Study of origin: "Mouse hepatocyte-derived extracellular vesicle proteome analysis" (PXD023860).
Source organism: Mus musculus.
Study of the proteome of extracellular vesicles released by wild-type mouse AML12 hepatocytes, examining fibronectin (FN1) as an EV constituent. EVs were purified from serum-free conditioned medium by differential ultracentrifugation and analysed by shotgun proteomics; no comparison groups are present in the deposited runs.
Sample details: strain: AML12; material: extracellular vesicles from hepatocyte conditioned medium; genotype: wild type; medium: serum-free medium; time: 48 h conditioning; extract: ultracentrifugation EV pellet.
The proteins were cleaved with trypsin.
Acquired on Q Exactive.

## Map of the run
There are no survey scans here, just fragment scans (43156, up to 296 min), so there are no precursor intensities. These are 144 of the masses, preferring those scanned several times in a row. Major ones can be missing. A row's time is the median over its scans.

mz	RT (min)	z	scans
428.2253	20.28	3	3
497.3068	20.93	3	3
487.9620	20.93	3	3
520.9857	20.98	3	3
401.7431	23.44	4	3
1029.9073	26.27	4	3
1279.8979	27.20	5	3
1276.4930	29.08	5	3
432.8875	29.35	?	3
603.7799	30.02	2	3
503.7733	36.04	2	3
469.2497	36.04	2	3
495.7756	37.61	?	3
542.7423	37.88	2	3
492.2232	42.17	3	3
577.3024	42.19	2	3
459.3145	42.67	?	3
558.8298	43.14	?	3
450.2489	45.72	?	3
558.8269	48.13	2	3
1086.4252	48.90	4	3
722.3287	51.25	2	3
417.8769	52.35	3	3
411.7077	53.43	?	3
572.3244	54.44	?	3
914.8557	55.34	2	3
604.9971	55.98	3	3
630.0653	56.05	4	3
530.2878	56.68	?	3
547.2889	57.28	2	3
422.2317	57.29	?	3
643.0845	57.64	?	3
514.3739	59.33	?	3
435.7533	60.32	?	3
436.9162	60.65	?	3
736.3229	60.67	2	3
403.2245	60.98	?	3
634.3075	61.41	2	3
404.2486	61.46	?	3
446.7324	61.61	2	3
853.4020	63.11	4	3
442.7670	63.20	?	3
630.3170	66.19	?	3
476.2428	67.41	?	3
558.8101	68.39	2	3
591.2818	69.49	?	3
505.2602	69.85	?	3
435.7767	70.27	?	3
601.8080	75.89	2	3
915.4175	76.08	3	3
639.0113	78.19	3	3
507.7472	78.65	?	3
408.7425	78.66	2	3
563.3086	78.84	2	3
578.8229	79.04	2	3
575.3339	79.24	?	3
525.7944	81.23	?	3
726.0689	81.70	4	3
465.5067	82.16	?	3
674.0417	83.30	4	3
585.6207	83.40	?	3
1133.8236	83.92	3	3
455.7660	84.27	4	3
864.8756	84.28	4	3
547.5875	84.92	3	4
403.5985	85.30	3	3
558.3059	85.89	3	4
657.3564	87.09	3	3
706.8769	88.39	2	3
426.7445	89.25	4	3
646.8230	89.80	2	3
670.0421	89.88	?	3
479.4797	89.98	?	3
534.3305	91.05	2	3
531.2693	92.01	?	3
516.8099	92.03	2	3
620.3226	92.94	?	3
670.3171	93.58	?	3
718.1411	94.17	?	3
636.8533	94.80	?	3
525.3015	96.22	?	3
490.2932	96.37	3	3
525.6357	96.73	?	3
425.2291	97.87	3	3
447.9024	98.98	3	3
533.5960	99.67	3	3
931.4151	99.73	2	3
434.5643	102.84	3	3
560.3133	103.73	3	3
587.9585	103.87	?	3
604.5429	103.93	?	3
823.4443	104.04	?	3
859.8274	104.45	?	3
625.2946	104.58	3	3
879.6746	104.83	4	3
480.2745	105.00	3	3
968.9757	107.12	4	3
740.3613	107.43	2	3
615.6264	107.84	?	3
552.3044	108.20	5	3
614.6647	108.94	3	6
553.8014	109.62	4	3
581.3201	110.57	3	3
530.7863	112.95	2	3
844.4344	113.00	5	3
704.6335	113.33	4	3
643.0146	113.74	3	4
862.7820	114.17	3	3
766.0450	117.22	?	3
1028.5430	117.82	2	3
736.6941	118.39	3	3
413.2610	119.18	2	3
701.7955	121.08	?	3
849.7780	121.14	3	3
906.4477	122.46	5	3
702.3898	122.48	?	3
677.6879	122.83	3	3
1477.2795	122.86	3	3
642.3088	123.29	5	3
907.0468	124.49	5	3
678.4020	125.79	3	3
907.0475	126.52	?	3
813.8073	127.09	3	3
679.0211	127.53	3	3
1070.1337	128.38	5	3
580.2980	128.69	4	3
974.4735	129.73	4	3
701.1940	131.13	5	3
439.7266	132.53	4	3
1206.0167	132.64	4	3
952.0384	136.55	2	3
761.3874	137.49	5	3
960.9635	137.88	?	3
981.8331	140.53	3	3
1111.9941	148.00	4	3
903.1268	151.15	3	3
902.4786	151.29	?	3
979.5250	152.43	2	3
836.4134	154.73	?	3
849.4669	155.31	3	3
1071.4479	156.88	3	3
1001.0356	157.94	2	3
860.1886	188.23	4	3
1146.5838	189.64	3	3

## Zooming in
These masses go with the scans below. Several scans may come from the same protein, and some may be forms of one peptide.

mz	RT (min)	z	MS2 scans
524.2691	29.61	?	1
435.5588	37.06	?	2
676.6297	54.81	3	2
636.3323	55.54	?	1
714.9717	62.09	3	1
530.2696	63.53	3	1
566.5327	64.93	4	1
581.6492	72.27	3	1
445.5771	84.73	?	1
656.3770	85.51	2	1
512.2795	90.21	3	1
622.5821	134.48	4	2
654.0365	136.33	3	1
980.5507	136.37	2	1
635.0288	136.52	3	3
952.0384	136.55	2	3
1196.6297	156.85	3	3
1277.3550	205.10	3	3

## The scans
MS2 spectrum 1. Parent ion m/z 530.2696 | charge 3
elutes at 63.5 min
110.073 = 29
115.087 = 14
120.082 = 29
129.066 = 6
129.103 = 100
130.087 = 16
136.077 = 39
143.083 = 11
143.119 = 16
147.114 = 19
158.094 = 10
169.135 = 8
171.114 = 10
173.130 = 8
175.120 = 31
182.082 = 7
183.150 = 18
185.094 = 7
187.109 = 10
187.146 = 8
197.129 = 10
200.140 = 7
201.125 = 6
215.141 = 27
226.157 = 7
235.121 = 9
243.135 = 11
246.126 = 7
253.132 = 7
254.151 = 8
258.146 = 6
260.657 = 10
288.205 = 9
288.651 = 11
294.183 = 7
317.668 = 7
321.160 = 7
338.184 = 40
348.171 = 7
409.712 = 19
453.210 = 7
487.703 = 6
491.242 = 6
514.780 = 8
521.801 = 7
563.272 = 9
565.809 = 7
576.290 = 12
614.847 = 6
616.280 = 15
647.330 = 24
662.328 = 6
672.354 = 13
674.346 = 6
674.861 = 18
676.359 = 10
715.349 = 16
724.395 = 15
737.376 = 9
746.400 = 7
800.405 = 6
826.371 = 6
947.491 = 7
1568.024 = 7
Candidate peptides:
1. (cam)-VPHNAAVQVYDYR [0.40]
2. VPH(cam)NAAVQVYDYR [0.30]
From: Major vault protein (Mvp, Q9EQK5), if the peptide is right
Fragment matches, taking the likeliest candidate:
y1: 175.120
y2: 338.184
y3: 453.210
y4: 616.280
y5: 715.349
b2: 254.151
b4^2: 253.132
b5: 576.290
b5^2: 288.651
b6: 647.330
b7: 746.400
y1-NH3: 158.094
y2-NH3: 321.160
y6-NH3: 826.371
a1: 129.103
a2: 226.157
internal-AA-CO: 115.087
internal-AA: 143.083
internal-AV-CO: 143.119
internal-AV: 171.114
internal-PH: 235.121
internal-PHNAA: 491.242
Imm-H: 110.073
Imm-Y: 136.077

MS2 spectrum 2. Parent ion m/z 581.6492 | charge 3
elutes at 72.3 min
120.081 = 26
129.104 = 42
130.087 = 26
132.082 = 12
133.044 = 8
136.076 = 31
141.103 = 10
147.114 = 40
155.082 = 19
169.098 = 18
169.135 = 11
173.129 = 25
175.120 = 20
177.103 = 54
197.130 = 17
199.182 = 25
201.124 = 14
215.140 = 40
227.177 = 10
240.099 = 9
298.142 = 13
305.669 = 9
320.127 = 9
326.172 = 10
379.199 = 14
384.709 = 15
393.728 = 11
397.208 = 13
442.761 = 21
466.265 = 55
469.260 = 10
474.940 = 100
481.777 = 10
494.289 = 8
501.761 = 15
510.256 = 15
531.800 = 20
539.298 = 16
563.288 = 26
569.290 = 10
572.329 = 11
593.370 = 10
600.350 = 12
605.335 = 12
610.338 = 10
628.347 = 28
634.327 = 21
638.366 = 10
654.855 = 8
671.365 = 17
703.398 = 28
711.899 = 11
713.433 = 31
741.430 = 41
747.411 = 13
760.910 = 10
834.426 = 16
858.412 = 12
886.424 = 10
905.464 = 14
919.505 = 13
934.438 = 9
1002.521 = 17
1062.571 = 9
Candidate peptides:
1. (cam)-ALRETLPAEQDLTTK [0.30]
2. ALRE(cam)TLPAEQDLTTK [0.05]
From: Proteasome subunit alpha type-1 (Psma1, Q9R1P4), if the peptide is right
Fragment matches, taking the likeliest candidate:
y1: 147.114
y7: 834.426
y8: 905.464
y9: 1002.521
y9^2: 501.761
b5: 628.347
b6: 741.430
y1-H2O: 129.104
y1-NH3: 130.087
b5-H2O: 610.338
b5-H2O^2: 305.669
a5: 600.350
a6: 713.433

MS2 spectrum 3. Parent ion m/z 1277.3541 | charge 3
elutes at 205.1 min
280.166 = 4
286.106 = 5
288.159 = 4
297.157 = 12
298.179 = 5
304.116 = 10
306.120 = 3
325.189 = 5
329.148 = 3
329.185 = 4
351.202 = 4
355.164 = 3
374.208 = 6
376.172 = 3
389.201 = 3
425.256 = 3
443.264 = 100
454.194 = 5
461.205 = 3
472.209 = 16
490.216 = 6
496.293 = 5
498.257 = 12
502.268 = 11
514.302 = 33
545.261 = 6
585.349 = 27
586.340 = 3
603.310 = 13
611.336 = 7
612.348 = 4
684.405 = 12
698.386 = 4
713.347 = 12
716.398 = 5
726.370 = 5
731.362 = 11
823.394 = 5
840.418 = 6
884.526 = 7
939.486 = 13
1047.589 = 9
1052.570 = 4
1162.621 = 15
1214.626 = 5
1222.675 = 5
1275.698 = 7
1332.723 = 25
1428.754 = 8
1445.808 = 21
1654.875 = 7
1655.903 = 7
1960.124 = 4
Candidate peptides:
1. SVTSDLQPYLQTLPVTAEIDNVLGIDYSLVAAPQAK [0.90]
From: Lipopolysaccharide-binding protein (Lbp, Q61805)
Fragment matches:
y4: 443.264
y5: 514.302
y7: 684.405
y9: 884.526
y10: 1047.589
y11: 1162.621
y12: 1275.698
y13: 1332.723
y14: 1445.808
b3: 288.159
b5: 490.216
b7: 731.362
y3-NH3: 329.185
y4-H2O: 425.256
b5-H2O: 472.209
b7-H2O: 713.347
b13-H2O: 1428.754
internal-PVT-H2O: 280.166
internal-TSD-H2O: 286.106
internal-APQ: 297.157
internal-PVT: 298.179
internal-TSD: 304.116
internal-DNV: 329.148
internal-PYL: 374.208
internal-PVTAE: 498.257
internal-LQPY: 502.268
internal-PYLQTL: 716.398

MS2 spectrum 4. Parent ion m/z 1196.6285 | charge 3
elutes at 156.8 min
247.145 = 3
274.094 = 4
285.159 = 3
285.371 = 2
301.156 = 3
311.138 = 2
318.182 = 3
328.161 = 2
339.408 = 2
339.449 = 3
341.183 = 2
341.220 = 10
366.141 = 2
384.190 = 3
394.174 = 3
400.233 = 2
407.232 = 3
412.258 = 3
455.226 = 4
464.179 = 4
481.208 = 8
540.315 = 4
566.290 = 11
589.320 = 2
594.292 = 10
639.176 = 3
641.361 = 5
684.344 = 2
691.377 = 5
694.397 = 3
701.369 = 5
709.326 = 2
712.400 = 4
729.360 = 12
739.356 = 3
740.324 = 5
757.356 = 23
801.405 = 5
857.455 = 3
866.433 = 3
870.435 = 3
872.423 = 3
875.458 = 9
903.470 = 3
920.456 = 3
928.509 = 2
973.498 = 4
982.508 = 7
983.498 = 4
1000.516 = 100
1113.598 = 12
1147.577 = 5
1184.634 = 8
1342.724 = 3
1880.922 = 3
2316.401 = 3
Candidate peptides:
1. VIQAQTAYSANPASQAFVLVDASAALPPDGNLYPK [0.90]
From: Syntenin-1 (Sdcbp, O08992)
Fragment matches:
y3: 407.232
y6: 691.377
y8: 903.470
y9: 1000.516
y10: 1113.598
y11: 1184.634
y13: 1342.724
b3: 341.220
b4: 412.258
b5: 540.315
b6: 641.361
b7: 712.400
b8: 875.458
b11: 1147.577
y9-H2O: 982.508
y9-NH3: 983.498
b7-H2O: 694.397
b8-H2O: 857.455
internal-FV: 247.145
internal-GNL: 285.159
internal-AFV: 318.182
internal-QAQ: 328.161
internal-PASQ: 384.190
internal-PASQA: 455.226
internal-PPDGN: 481.208
internal-PPDGNL: 594.292

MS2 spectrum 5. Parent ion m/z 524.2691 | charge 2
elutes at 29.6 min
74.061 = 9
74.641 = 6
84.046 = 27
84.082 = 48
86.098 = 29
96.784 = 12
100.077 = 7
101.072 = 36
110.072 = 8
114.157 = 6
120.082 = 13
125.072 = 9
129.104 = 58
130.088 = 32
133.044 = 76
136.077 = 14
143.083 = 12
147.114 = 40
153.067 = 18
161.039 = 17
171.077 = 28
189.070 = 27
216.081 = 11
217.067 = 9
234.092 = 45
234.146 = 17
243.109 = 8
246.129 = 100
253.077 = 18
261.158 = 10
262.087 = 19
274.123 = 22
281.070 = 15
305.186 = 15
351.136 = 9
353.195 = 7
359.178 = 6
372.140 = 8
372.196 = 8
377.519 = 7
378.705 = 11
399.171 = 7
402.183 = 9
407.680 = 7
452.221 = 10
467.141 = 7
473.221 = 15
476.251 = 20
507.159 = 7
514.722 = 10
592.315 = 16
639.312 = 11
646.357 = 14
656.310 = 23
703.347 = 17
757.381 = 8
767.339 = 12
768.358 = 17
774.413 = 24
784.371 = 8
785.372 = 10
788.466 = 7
Candidate peptides:
1. C(cam)IQAVSQNK [0.99]
From: Complement C2 (Gm20547, B8JJN0)
Fragment matches:
y1: 147.114
y2: 261.158
y4: 476.251
y6: 646.357
y7: 774.413
b2: 274.123
b3: 402.183
b4: 473.221
y1-H2O: 129.104
y1-NH3: 130.088
y7-H2O^2: 378.705
a1: 133.044
a2: 246.129
Imm-Q-NH3: 84.046
Imm-K-NH3: 84.082
Imm-L/I: 86.098
Imm-Q: 101.072

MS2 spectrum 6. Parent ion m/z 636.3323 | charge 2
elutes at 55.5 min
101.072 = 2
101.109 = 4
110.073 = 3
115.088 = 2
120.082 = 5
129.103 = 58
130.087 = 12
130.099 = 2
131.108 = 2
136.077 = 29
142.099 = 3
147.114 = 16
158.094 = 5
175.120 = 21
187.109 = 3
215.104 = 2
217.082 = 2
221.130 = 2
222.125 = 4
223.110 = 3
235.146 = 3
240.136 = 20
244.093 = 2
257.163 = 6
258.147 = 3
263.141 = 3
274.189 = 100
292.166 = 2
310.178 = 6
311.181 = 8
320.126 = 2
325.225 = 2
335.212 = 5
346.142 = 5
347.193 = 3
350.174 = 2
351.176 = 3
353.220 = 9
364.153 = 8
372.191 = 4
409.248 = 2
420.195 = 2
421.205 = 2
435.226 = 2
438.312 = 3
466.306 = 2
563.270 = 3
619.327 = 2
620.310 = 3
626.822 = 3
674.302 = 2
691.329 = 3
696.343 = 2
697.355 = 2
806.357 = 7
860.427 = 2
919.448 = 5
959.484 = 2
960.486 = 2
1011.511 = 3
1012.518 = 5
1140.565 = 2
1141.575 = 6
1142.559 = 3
Candidate peptides:
1. (pyro)-QKILDQSEAEK [0.99]
From: Major vault protein (Mvp, Q9EQK5)
Fragment matches:
y1: 147.114
y3: 347.193
y5: 563.270
y6: 691.329
y7: 806.357
y8: 919.448
b2: 240.136
b3: 353.220
b4: 466.306
y1-H2O: 129.103
y1-NH3: 130.087
y2-H2O: 258.147
y6-NH3: 674.302
b2-H2O: 222.125
b2-NH3: 223.110
b3-H2O: 335.212
a3: 325.225
a4: 438.312
Imm-Q: 101.072
Imm-K: 101.109

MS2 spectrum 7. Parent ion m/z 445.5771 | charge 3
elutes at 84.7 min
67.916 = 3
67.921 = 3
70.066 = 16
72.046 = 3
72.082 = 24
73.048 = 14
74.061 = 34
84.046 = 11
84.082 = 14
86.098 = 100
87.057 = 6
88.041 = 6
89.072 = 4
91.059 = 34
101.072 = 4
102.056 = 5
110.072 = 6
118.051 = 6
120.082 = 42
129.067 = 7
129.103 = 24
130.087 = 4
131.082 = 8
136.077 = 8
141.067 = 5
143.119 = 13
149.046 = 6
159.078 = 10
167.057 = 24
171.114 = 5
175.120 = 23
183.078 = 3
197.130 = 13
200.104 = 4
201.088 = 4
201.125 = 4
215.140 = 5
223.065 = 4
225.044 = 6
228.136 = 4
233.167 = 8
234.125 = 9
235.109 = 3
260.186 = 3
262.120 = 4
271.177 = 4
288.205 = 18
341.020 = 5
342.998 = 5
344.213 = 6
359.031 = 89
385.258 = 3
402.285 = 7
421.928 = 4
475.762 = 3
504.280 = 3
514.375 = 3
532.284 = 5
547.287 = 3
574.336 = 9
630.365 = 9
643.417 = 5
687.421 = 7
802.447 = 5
Candidate peptides:
1. TGLNFDLGDKVR [0.99]
From: Complement C2 (Gm20547, B8JJN0)
Fragment matches:
y1: 175.120
y3: 402.285
y5: 574.336
y6: 687.421
y6^2: 344.213
y7: 802.447
y9^2: 532.284
b2: 159.078
y3-NH3: 385.258
b2-H2O: 141.067
a1: 74.061
a2: 131.082
Imm-V: 72.082
Imm-K-NH3: 84.082
Imm-L/I: 86.098
Imm-N: 87.057
Imm-D: 88.041
Imm-F: 120.082

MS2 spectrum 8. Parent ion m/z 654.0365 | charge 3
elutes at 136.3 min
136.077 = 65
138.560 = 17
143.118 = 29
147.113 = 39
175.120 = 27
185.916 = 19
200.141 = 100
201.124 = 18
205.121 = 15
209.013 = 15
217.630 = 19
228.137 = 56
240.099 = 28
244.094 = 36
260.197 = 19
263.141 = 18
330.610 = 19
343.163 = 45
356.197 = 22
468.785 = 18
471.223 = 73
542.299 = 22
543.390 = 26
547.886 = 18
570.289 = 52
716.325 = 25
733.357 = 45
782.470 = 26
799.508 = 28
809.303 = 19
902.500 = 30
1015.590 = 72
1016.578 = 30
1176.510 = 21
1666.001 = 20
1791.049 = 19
Candidate peptides:
1. (cam)-GIQDVYVLSEQQGLLLK [0.75]
From: Major vault protein (Mvp, Q9EQK5), if the peptide is right
Fragment matches:
y1: 147.113
y2: 260.197
y5: 543.390
y7: 799.508
y9: 1015.590
b2: 228.137
b3: 356.197
b4: 471.223
b5: 570.289
b6: 733.357
y7-NH3: 782.470
b6-NH3: 716.325
a2: 200.141
a5: 542.299
internal-LS: 201.124
internal-QD: 244.094
internal-VY: 263.141
internal-QDV: 343.163
Imm-Y: 136.077

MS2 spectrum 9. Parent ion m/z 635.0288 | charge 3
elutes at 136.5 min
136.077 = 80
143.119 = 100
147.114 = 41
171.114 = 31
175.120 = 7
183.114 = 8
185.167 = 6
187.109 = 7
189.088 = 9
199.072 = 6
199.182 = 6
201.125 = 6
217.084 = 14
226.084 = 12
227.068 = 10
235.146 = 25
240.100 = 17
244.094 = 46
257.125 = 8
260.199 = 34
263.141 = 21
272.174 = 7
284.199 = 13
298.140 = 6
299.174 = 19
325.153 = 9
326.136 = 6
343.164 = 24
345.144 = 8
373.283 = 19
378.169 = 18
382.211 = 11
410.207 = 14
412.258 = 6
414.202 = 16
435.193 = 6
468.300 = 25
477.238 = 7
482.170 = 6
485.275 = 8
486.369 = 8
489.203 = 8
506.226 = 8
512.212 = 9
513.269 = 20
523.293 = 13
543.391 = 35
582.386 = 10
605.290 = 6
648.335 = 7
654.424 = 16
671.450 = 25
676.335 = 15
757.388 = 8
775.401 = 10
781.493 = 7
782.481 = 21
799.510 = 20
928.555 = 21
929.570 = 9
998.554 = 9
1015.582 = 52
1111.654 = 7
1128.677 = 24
Candidate peptides:
1. GIQDVYVLSEQQGLLLK [0.99]
From: Major vault protein (Mvp, Q9EQK5)
Fragment matches:
y1: 147.114
y2: 260.199
y3: 373.283
y4: 486.369
y5: 543.391
y6: 671.450
y7: 799.510
y8: 928.555
y9: 1015.582
y10: 1128.677
b2: 171.114
b3: 299.174
b4: 414.202
b5: 513.269
b6: 676.335
b7: 775.401
y6-NH3: 654.424
y7-NH3: 782.481
y9-NH3: 998.554
y10-NH3: 1111.654
b7-H2O: 757.388
a2: 143.119
a5: 485.275
internal-LS-H2O: 183.114
internal-SE-CO: 189.088
internal-SE-H2O: 199.072
internal-LS: 201.125
internal-SE: 217.084
internal-VY-CO: 235.146
internal-QD: 244.094
internal-QQ: 257.125
internal-VY: 263.141
internal-GLL: 284.199
internal-QDV: 343.164
internal-SEQ: 345.144
internal-DVY: 378.169
internal-QGLL: 412.258
internal-DVYV: 477.238
internal-QDVY: 506.226
Imm-Y: 136.077

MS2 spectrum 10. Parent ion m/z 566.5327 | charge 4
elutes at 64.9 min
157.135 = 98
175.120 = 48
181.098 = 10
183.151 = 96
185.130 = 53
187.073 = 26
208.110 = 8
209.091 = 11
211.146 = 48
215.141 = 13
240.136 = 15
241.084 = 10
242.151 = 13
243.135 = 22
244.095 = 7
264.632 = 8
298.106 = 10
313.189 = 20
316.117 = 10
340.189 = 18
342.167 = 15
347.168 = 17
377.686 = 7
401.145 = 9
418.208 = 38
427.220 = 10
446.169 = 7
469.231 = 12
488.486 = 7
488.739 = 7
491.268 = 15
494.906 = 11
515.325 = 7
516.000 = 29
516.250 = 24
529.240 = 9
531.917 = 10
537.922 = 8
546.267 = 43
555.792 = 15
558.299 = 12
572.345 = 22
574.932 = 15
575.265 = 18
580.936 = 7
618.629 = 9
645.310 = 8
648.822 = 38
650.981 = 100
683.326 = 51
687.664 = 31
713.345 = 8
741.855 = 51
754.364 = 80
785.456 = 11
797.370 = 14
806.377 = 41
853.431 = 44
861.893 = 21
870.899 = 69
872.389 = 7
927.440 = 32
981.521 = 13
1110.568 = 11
Candidate peptides:
1. ALQPLEEGEGEEKVAHQAGDR [0.99]
From: Major vault protein (Mvp, Q9EQK5)
Fragment matches:
y1: 175.120
y3: 347.168
y4: 418.208
y5: 546.267
y6: 683.326
y6^2: 342.167
y7: 754.364
y7^2: 377.686
y8: 853.431
y8^2: 427.220
y9: 981.521
y9^2: 491.268
y10: 1110.568
y10^2: 555.792
y12^2: 648.822
y13^2: 713.345
y14^2: 741.855
y14^3: 494.906
y15^2: 806.377
y15^3: 537.922
y16^2: 870.899
y16^3: 580.936
y17^2: 927.440
y17^3: 618.629
y18^3: 650.981
y18^4: 488.486
b2: 185.130
b3: 313.189
y5-NH3: 529.240
y5-H2O^2: 264.632
y15-H2O^2: 797.370
y16-H2O^2: 861.893
a2: 157.135
internal-PL-CO: 183.151
internal-EG: 187.073
internal-PL: 211.146
internal-LE-CO: 215.141
internal-LQ: 242.151
internal-LE: 243.135
internal-GEG: 244.095
internal-EEG-H2O: 298.106
internal-EEG: 316.117
internal-PLE: 340.189
internal-PLEE: 469.231
y18^4 M+1: 488.739

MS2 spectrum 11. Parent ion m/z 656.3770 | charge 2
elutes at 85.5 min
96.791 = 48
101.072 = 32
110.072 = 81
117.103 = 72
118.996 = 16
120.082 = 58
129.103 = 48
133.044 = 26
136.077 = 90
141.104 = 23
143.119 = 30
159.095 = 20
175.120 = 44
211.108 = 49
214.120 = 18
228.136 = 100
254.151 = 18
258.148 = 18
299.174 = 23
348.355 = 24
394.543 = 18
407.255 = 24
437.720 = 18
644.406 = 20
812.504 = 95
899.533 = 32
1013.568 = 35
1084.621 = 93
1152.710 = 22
Candidate peptides:
1. VQANSPASLVGLR [0.99]
From: Syntenin-1 (Sdcbp, O08992)
Fragment matches:
y1: 175.120
y6: 644.406
y8: 812.504
y9: 899.533
y10: 1013.568
y11: 1084.621
b2: 228.136
b3: 299.174
b2-NH3: 211.108
Imm-Q: 101.072

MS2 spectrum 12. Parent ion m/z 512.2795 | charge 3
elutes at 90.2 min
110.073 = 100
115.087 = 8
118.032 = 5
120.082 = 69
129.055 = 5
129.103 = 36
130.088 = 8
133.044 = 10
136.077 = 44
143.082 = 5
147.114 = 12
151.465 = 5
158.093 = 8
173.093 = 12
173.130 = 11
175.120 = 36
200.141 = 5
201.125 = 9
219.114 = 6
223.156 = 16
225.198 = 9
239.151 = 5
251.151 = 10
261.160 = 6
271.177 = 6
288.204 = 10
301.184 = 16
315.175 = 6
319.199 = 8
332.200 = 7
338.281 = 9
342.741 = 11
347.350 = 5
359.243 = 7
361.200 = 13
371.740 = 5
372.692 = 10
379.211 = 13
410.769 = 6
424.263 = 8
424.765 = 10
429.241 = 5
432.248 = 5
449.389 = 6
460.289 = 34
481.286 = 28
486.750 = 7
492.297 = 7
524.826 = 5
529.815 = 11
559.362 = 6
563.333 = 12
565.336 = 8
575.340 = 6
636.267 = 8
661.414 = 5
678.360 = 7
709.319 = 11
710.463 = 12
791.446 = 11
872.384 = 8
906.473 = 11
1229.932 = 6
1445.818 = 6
Candidate peptides:
1. HIQLHDLDFQIR [0.99]
From: Lipopolysaccharide-binding protein (Lbp, Q61805)
Fragment matches:
y1: 175.120
y2: 288.204
y4: 563.333
y5: 678.360
y6: 791.446
y7: 906.473
b2: 251.151
b3: 379.211
b4: 492.297
b5^2: 315.175
b6^2: 372.692
b7^2: 429.241
b8^2: 486.750
y1-NH3: 158.093
y2-NH3: 271.177
b3-H2O: 361.200
a2: 223.156
Imm-H: 110.073
Imm-F: 120.082

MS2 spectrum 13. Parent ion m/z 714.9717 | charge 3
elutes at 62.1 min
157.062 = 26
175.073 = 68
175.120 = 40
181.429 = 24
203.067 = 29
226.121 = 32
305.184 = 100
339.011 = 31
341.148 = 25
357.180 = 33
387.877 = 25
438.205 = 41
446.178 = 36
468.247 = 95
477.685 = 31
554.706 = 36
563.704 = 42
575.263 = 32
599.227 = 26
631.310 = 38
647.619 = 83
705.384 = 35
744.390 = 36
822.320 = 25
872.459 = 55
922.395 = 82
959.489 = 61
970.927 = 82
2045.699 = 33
Candidate peptides:
1. DSPPQDHSC(cam)C(cam)SGALYYGTK [0.90]
From: Inter-alpha-trypsin inhibitor heavy chain H2 (Itih2, Q61703)
Fragment matches:
y3: 305.184
y4: 468.247
y5: 631.310
y6: 744.390
y8: 872.459
y9: 959.489
y16^2: 922.395
y17^2: 970.927
y17^3: 647.619
b2: 203.067
a2: 175.073
internal-PQ: 226.121
internal-PQD: 341.148
internal-PPQDH: 575.263

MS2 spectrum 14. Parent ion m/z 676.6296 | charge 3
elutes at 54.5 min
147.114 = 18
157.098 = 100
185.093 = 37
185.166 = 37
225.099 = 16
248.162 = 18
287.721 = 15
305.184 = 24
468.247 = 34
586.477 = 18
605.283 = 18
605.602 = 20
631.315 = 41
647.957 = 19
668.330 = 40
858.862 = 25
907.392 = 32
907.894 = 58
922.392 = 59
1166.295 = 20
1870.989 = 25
Compared with scan 13, this peptide measures about 115.03 Da lighter. Recurring here: that scan's y3, y4, y5 and y16^2.
Candidate peptides:
1. SPPQDHSC(cam)C(cam)SGALYYGTK [0.90]
From: Inter-alpha-trypsin inhibitor heavy chain H2 (Itih2, Q61703)
Fragment matches:
y1: 147.114
y2: 248.162
y3: 305.184
y4: 468.247
y5: 631.315
y16^2: 922.392
b2: 185.093
a2: 157.098
internal-HS: 225.099

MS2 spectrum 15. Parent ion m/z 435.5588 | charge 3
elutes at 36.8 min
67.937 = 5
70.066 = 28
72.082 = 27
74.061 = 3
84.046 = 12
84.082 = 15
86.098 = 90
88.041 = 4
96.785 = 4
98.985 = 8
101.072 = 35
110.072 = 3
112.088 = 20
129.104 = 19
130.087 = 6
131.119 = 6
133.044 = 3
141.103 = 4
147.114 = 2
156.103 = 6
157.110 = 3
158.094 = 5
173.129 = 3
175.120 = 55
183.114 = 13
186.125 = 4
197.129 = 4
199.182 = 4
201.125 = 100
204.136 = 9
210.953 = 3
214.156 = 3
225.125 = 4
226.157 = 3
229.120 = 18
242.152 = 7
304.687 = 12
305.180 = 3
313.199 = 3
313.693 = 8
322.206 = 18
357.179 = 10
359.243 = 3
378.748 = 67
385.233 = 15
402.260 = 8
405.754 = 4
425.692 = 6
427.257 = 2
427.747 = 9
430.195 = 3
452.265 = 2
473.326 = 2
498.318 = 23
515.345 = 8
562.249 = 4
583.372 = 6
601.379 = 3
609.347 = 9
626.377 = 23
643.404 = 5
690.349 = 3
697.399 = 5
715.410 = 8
Candidate peptides:
1. EVILC(cam)KDQDGK [0.99]
From: Syntenin-1 (Sdcbp, O08992)
Fragment matches:
y1: 147.114
y1^2: 74.061
y2: 204.136
y5: 562.249
y6: 690.349
y7^2: 425.692
b2: 229.120
y1-H2O: 129.104
y1-NH3: 130.087
y2-H2O: 186.125
y4-NH3: 430.195
a2: 201.125
Imm-V: 72.082
Imm-E-H2O: 84.046
Imm-K-NH3: 84.082
Imm-L/I: 86.098
Imm-D: 88.041
Imm-Q: 101.072
Imm-C(cam): 133.044

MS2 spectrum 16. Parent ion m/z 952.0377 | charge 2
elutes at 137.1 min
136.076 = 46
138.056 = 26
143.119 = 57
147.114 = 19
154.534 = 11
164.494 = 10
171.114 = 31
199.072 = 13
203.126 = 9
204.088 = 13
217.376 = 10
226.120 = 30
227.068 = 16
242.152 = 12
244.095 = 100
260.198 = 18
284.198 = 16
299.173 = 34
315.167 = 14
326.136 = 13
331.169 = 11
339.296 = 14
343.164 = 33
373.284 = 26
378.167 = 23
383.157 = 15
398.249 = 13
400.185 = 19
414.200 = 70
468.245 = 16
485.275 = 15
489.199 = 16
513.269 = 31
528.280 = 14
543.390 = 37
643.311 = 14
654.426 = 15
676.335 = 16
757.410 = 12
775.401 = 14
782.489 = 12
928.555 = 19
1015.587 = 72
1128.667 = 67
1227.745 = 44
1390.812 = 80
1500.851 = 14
Same neutral mass as scan 9, in a different charge state. The peaks in common include scan 9's b7, y1, y2, y3, y5, y8, y9 and y10.
Candidate peptides:
1. GIQDVYVLSEQQGLLLK [0.99]
From: Major vault protein (Mvp, Q9EQK5)
Fragment matches:
y1: 147.114
y2: 260.198
y3: 373.284
y5: 543.390
y8: 928.555
y9: 1015.587
y10: 1128.667
y11: 1227.745
y12: 1390.812
b2: 171.114
b3: 299.173
b4: 414.200
b5: 513.269
b6: 676.335
b7: 775.401
y6-NH3: 654.426
y7-NH3: 782.489
a2: 143.119
a5: 485.275
internal-IQ: 242.152
internal-QD: 244.095
internal-GLL: 284.198
internal-QDV: 343.164
internal-DVY: 378.167
Imm-Y: 136.076

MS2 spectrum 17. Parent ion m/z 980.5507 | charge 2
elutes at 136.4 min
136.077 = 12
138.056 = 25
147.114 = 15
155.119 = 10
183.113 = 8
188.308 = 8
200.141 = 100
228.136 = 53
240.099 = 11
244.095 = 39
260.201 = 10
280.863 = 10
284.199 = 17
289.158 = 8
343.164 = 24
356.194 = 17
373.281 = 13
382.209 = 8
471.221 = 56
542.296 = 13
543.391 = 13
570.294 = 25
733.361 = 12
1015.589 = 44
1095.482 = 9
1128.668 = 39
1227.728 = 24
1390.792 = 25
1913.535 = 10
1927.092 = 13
Against scan 9, the neutral mass is about 57.02 Da heavier. The peaks in common include that scan's y1, y2, y3, y5, y9 and y10. Moved by the same mass: scan 9's b2 to 228.136, b3 to 356.194, b4 to 471.221, b5 to 570.294, b6 to 733.361.
Candidate peptides:
1. (cam)-GIQDVYVLSEQQGLLLK [0.70]
From: Major vault protein (Mvp, Q9EQK5), if the peptide is right
Fragment matches:
y1: 147.114
y2: 260.201
y3: 373.281
y5: 543.391
y9: 1015.589
y10: 1128.668
y11: 1227.728
y12: 1390.792
b2: 228.136
b3: 356.194
b4: 471.221
b5: 570.294
b6: 733.361
a2: 200.141
a5: 542.296
internal-QD: 244.095
internal-GLL: 284.199
internal-QDV: 343.164
Imm-Y: 136.077

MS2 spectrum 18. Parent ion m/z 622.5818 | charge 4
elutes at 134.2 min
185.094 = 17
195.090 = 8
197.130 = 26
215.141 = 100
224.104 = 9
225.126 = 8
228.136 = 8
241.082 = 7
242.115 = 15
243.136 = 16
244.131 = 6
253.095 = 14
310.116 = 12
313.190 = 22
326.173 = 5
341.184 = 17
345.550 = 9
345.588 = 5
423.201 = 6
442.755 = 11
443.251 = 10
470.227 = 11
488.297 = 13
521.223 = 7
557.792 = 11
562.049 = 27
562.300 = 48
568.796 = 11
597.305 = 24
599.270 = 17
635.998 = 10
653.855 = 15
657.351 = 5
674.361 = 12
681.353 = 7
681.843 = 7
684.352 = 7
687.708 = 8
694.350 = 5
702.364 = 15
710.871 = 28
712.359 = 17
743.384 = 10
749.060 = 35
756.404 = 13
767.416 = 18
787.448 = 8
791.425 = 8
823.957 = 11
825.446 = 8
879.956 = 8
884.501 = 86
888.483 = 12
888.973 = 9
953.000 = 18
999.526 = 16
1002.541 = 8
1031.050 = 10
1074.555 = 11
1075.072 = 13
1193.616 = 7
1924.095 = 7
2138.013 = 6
Candidate peptides:
1. ELPSGVEELLNLGHDPLADRGQK [0.99]
From: Major vault protein (Mvp, Q9EQK5)
Fragment matches:
y4: 488.297
y6: 674.361
y7: 787.448
y8: 884.501
y8^2: 442.755
y9: 999.526
y10^2: 568.796
y11: 1193.616
y11^2: 597.305
y12^2: 653.855
y13^2: 710.871
y14^2: 767.416
y15^2: 823.957
y16^2: 888.483
y17^2: 953.000
y18^2: 1002.541
y19^2: 1031.050
y19^3: 687.708
y20^2: 1074.555
y21^3: 749.060
y21^4: 562.049
b2: 243.136
b7: 712.359
y13-NH3^2: 702.364
y16-NH3^2: 879.956
b2-H2O: 225.126
b7-H2O: 694.350
a2: 215.141
internal-PS: 185.094
internal-GH: 195.090
internal-PSG-H2O: 224.104
internal-LN: 228.136
internal-PSG: 242.115
internal-SGV: 244.131
internal-HD: 253.095
internal-GHD: 310.116
internal-DPL: 326.173
internal-PSGV: 341.184
internal-LGHD: 423.201
internal-PSGVE: 470.227
internal-PSGVEE: 599.270
y21^4 M+1: 562.300

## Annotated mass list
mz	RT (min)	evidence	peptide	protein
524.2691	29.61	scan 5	C(cam)IQAVSQNK	Complement C2 (B8JJN0)
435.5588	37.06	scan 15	EVILC(cam)KDQDGK	Sdcbp
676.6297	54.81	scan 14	SPPQDHSC(cam)C(cam)SGALYYGTK	Itih2
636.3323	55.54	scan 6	(pyro)-QKILDQSEAEK	Mvp
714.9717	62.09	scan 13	DSPPQDHSC(cam)C(cam)SGALYYGTK	Itih2
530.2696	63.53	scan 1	(cam)-VPHNAAVQVYDYR (only a guess)	Mvp, if the peptide is right
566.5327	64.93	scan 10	ALQPLEEGEGEEKVAHQAGDR	Mvp
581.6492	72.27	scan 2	(cam)-ALRETLPAEQDLTTK (only a guess)	Psma1, if the peptide is right
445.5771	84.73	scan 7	TGLNFDLGDKVR	Complement C2 (B8JJN0)
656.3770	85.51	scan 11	VQANSPASLVGLR	Sdcbp
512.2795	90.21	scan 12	HIQLHDLDFQIR	Lbp
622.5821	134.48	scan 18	ELPSGVEELLNLGHDPLADRGQK	Mvp
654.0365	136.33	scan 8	(cam)-GIQDVYVLSEQQGLLLK (uncertain)	Mvp, if the peptide is right
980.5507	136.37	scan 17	(cam)-GIQDVYVLSEQQGLLLK (uncertain)	Mvp, if the peptide is right
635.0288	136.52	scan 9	GIQDVYVLSEQQGLLLK	Mvp
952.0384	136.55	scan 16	GIQDVYVLSEQQGLLLK	Mvp
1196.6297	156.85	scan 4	VIQAQTAYSANPASQAFVLVDASAALPPDGNLYPK	Sdcbp
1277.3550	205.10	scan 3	SVTSDLQPYLQTLPVTAEIDNVLGIDYSLVAAPQAK	Lbp

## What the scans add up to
- Scans 3 and 12: 2 peptides of Lipopolysaccharide-binding protein (Lbp, Q61805). These scans cover residues 204-239 and 455-466 of its 481 residues.
- Scans 4, 11 and 15: 3 peptides of Syntenin-1 (Sdcbp, O08992). These scans cover residues 15-49, 115-125 and 142-154 of its 299 residues.
- Scans 5 and 7: 2 peptides of Complement C2 (Gm20547, B8JJN0). These scans cover residues 106-117 and 494-502 of its 1276 residues.
- Scans 6, 9, 10, 16 and 18: 4 peptides of Major vault protein (Mvp, Q9EQK5). These scans cover residues 319-356, 418-440 and 691-701 of its 861 residues. Scans 1, 8 and 17 may belong here too.
- Scans 13 and 14: 2 peptides of Inter-alpha-trypsin inhibitor heavy chain H2 (Itih2, Q61703). These scans cover residues 642-660 of its 946 residues.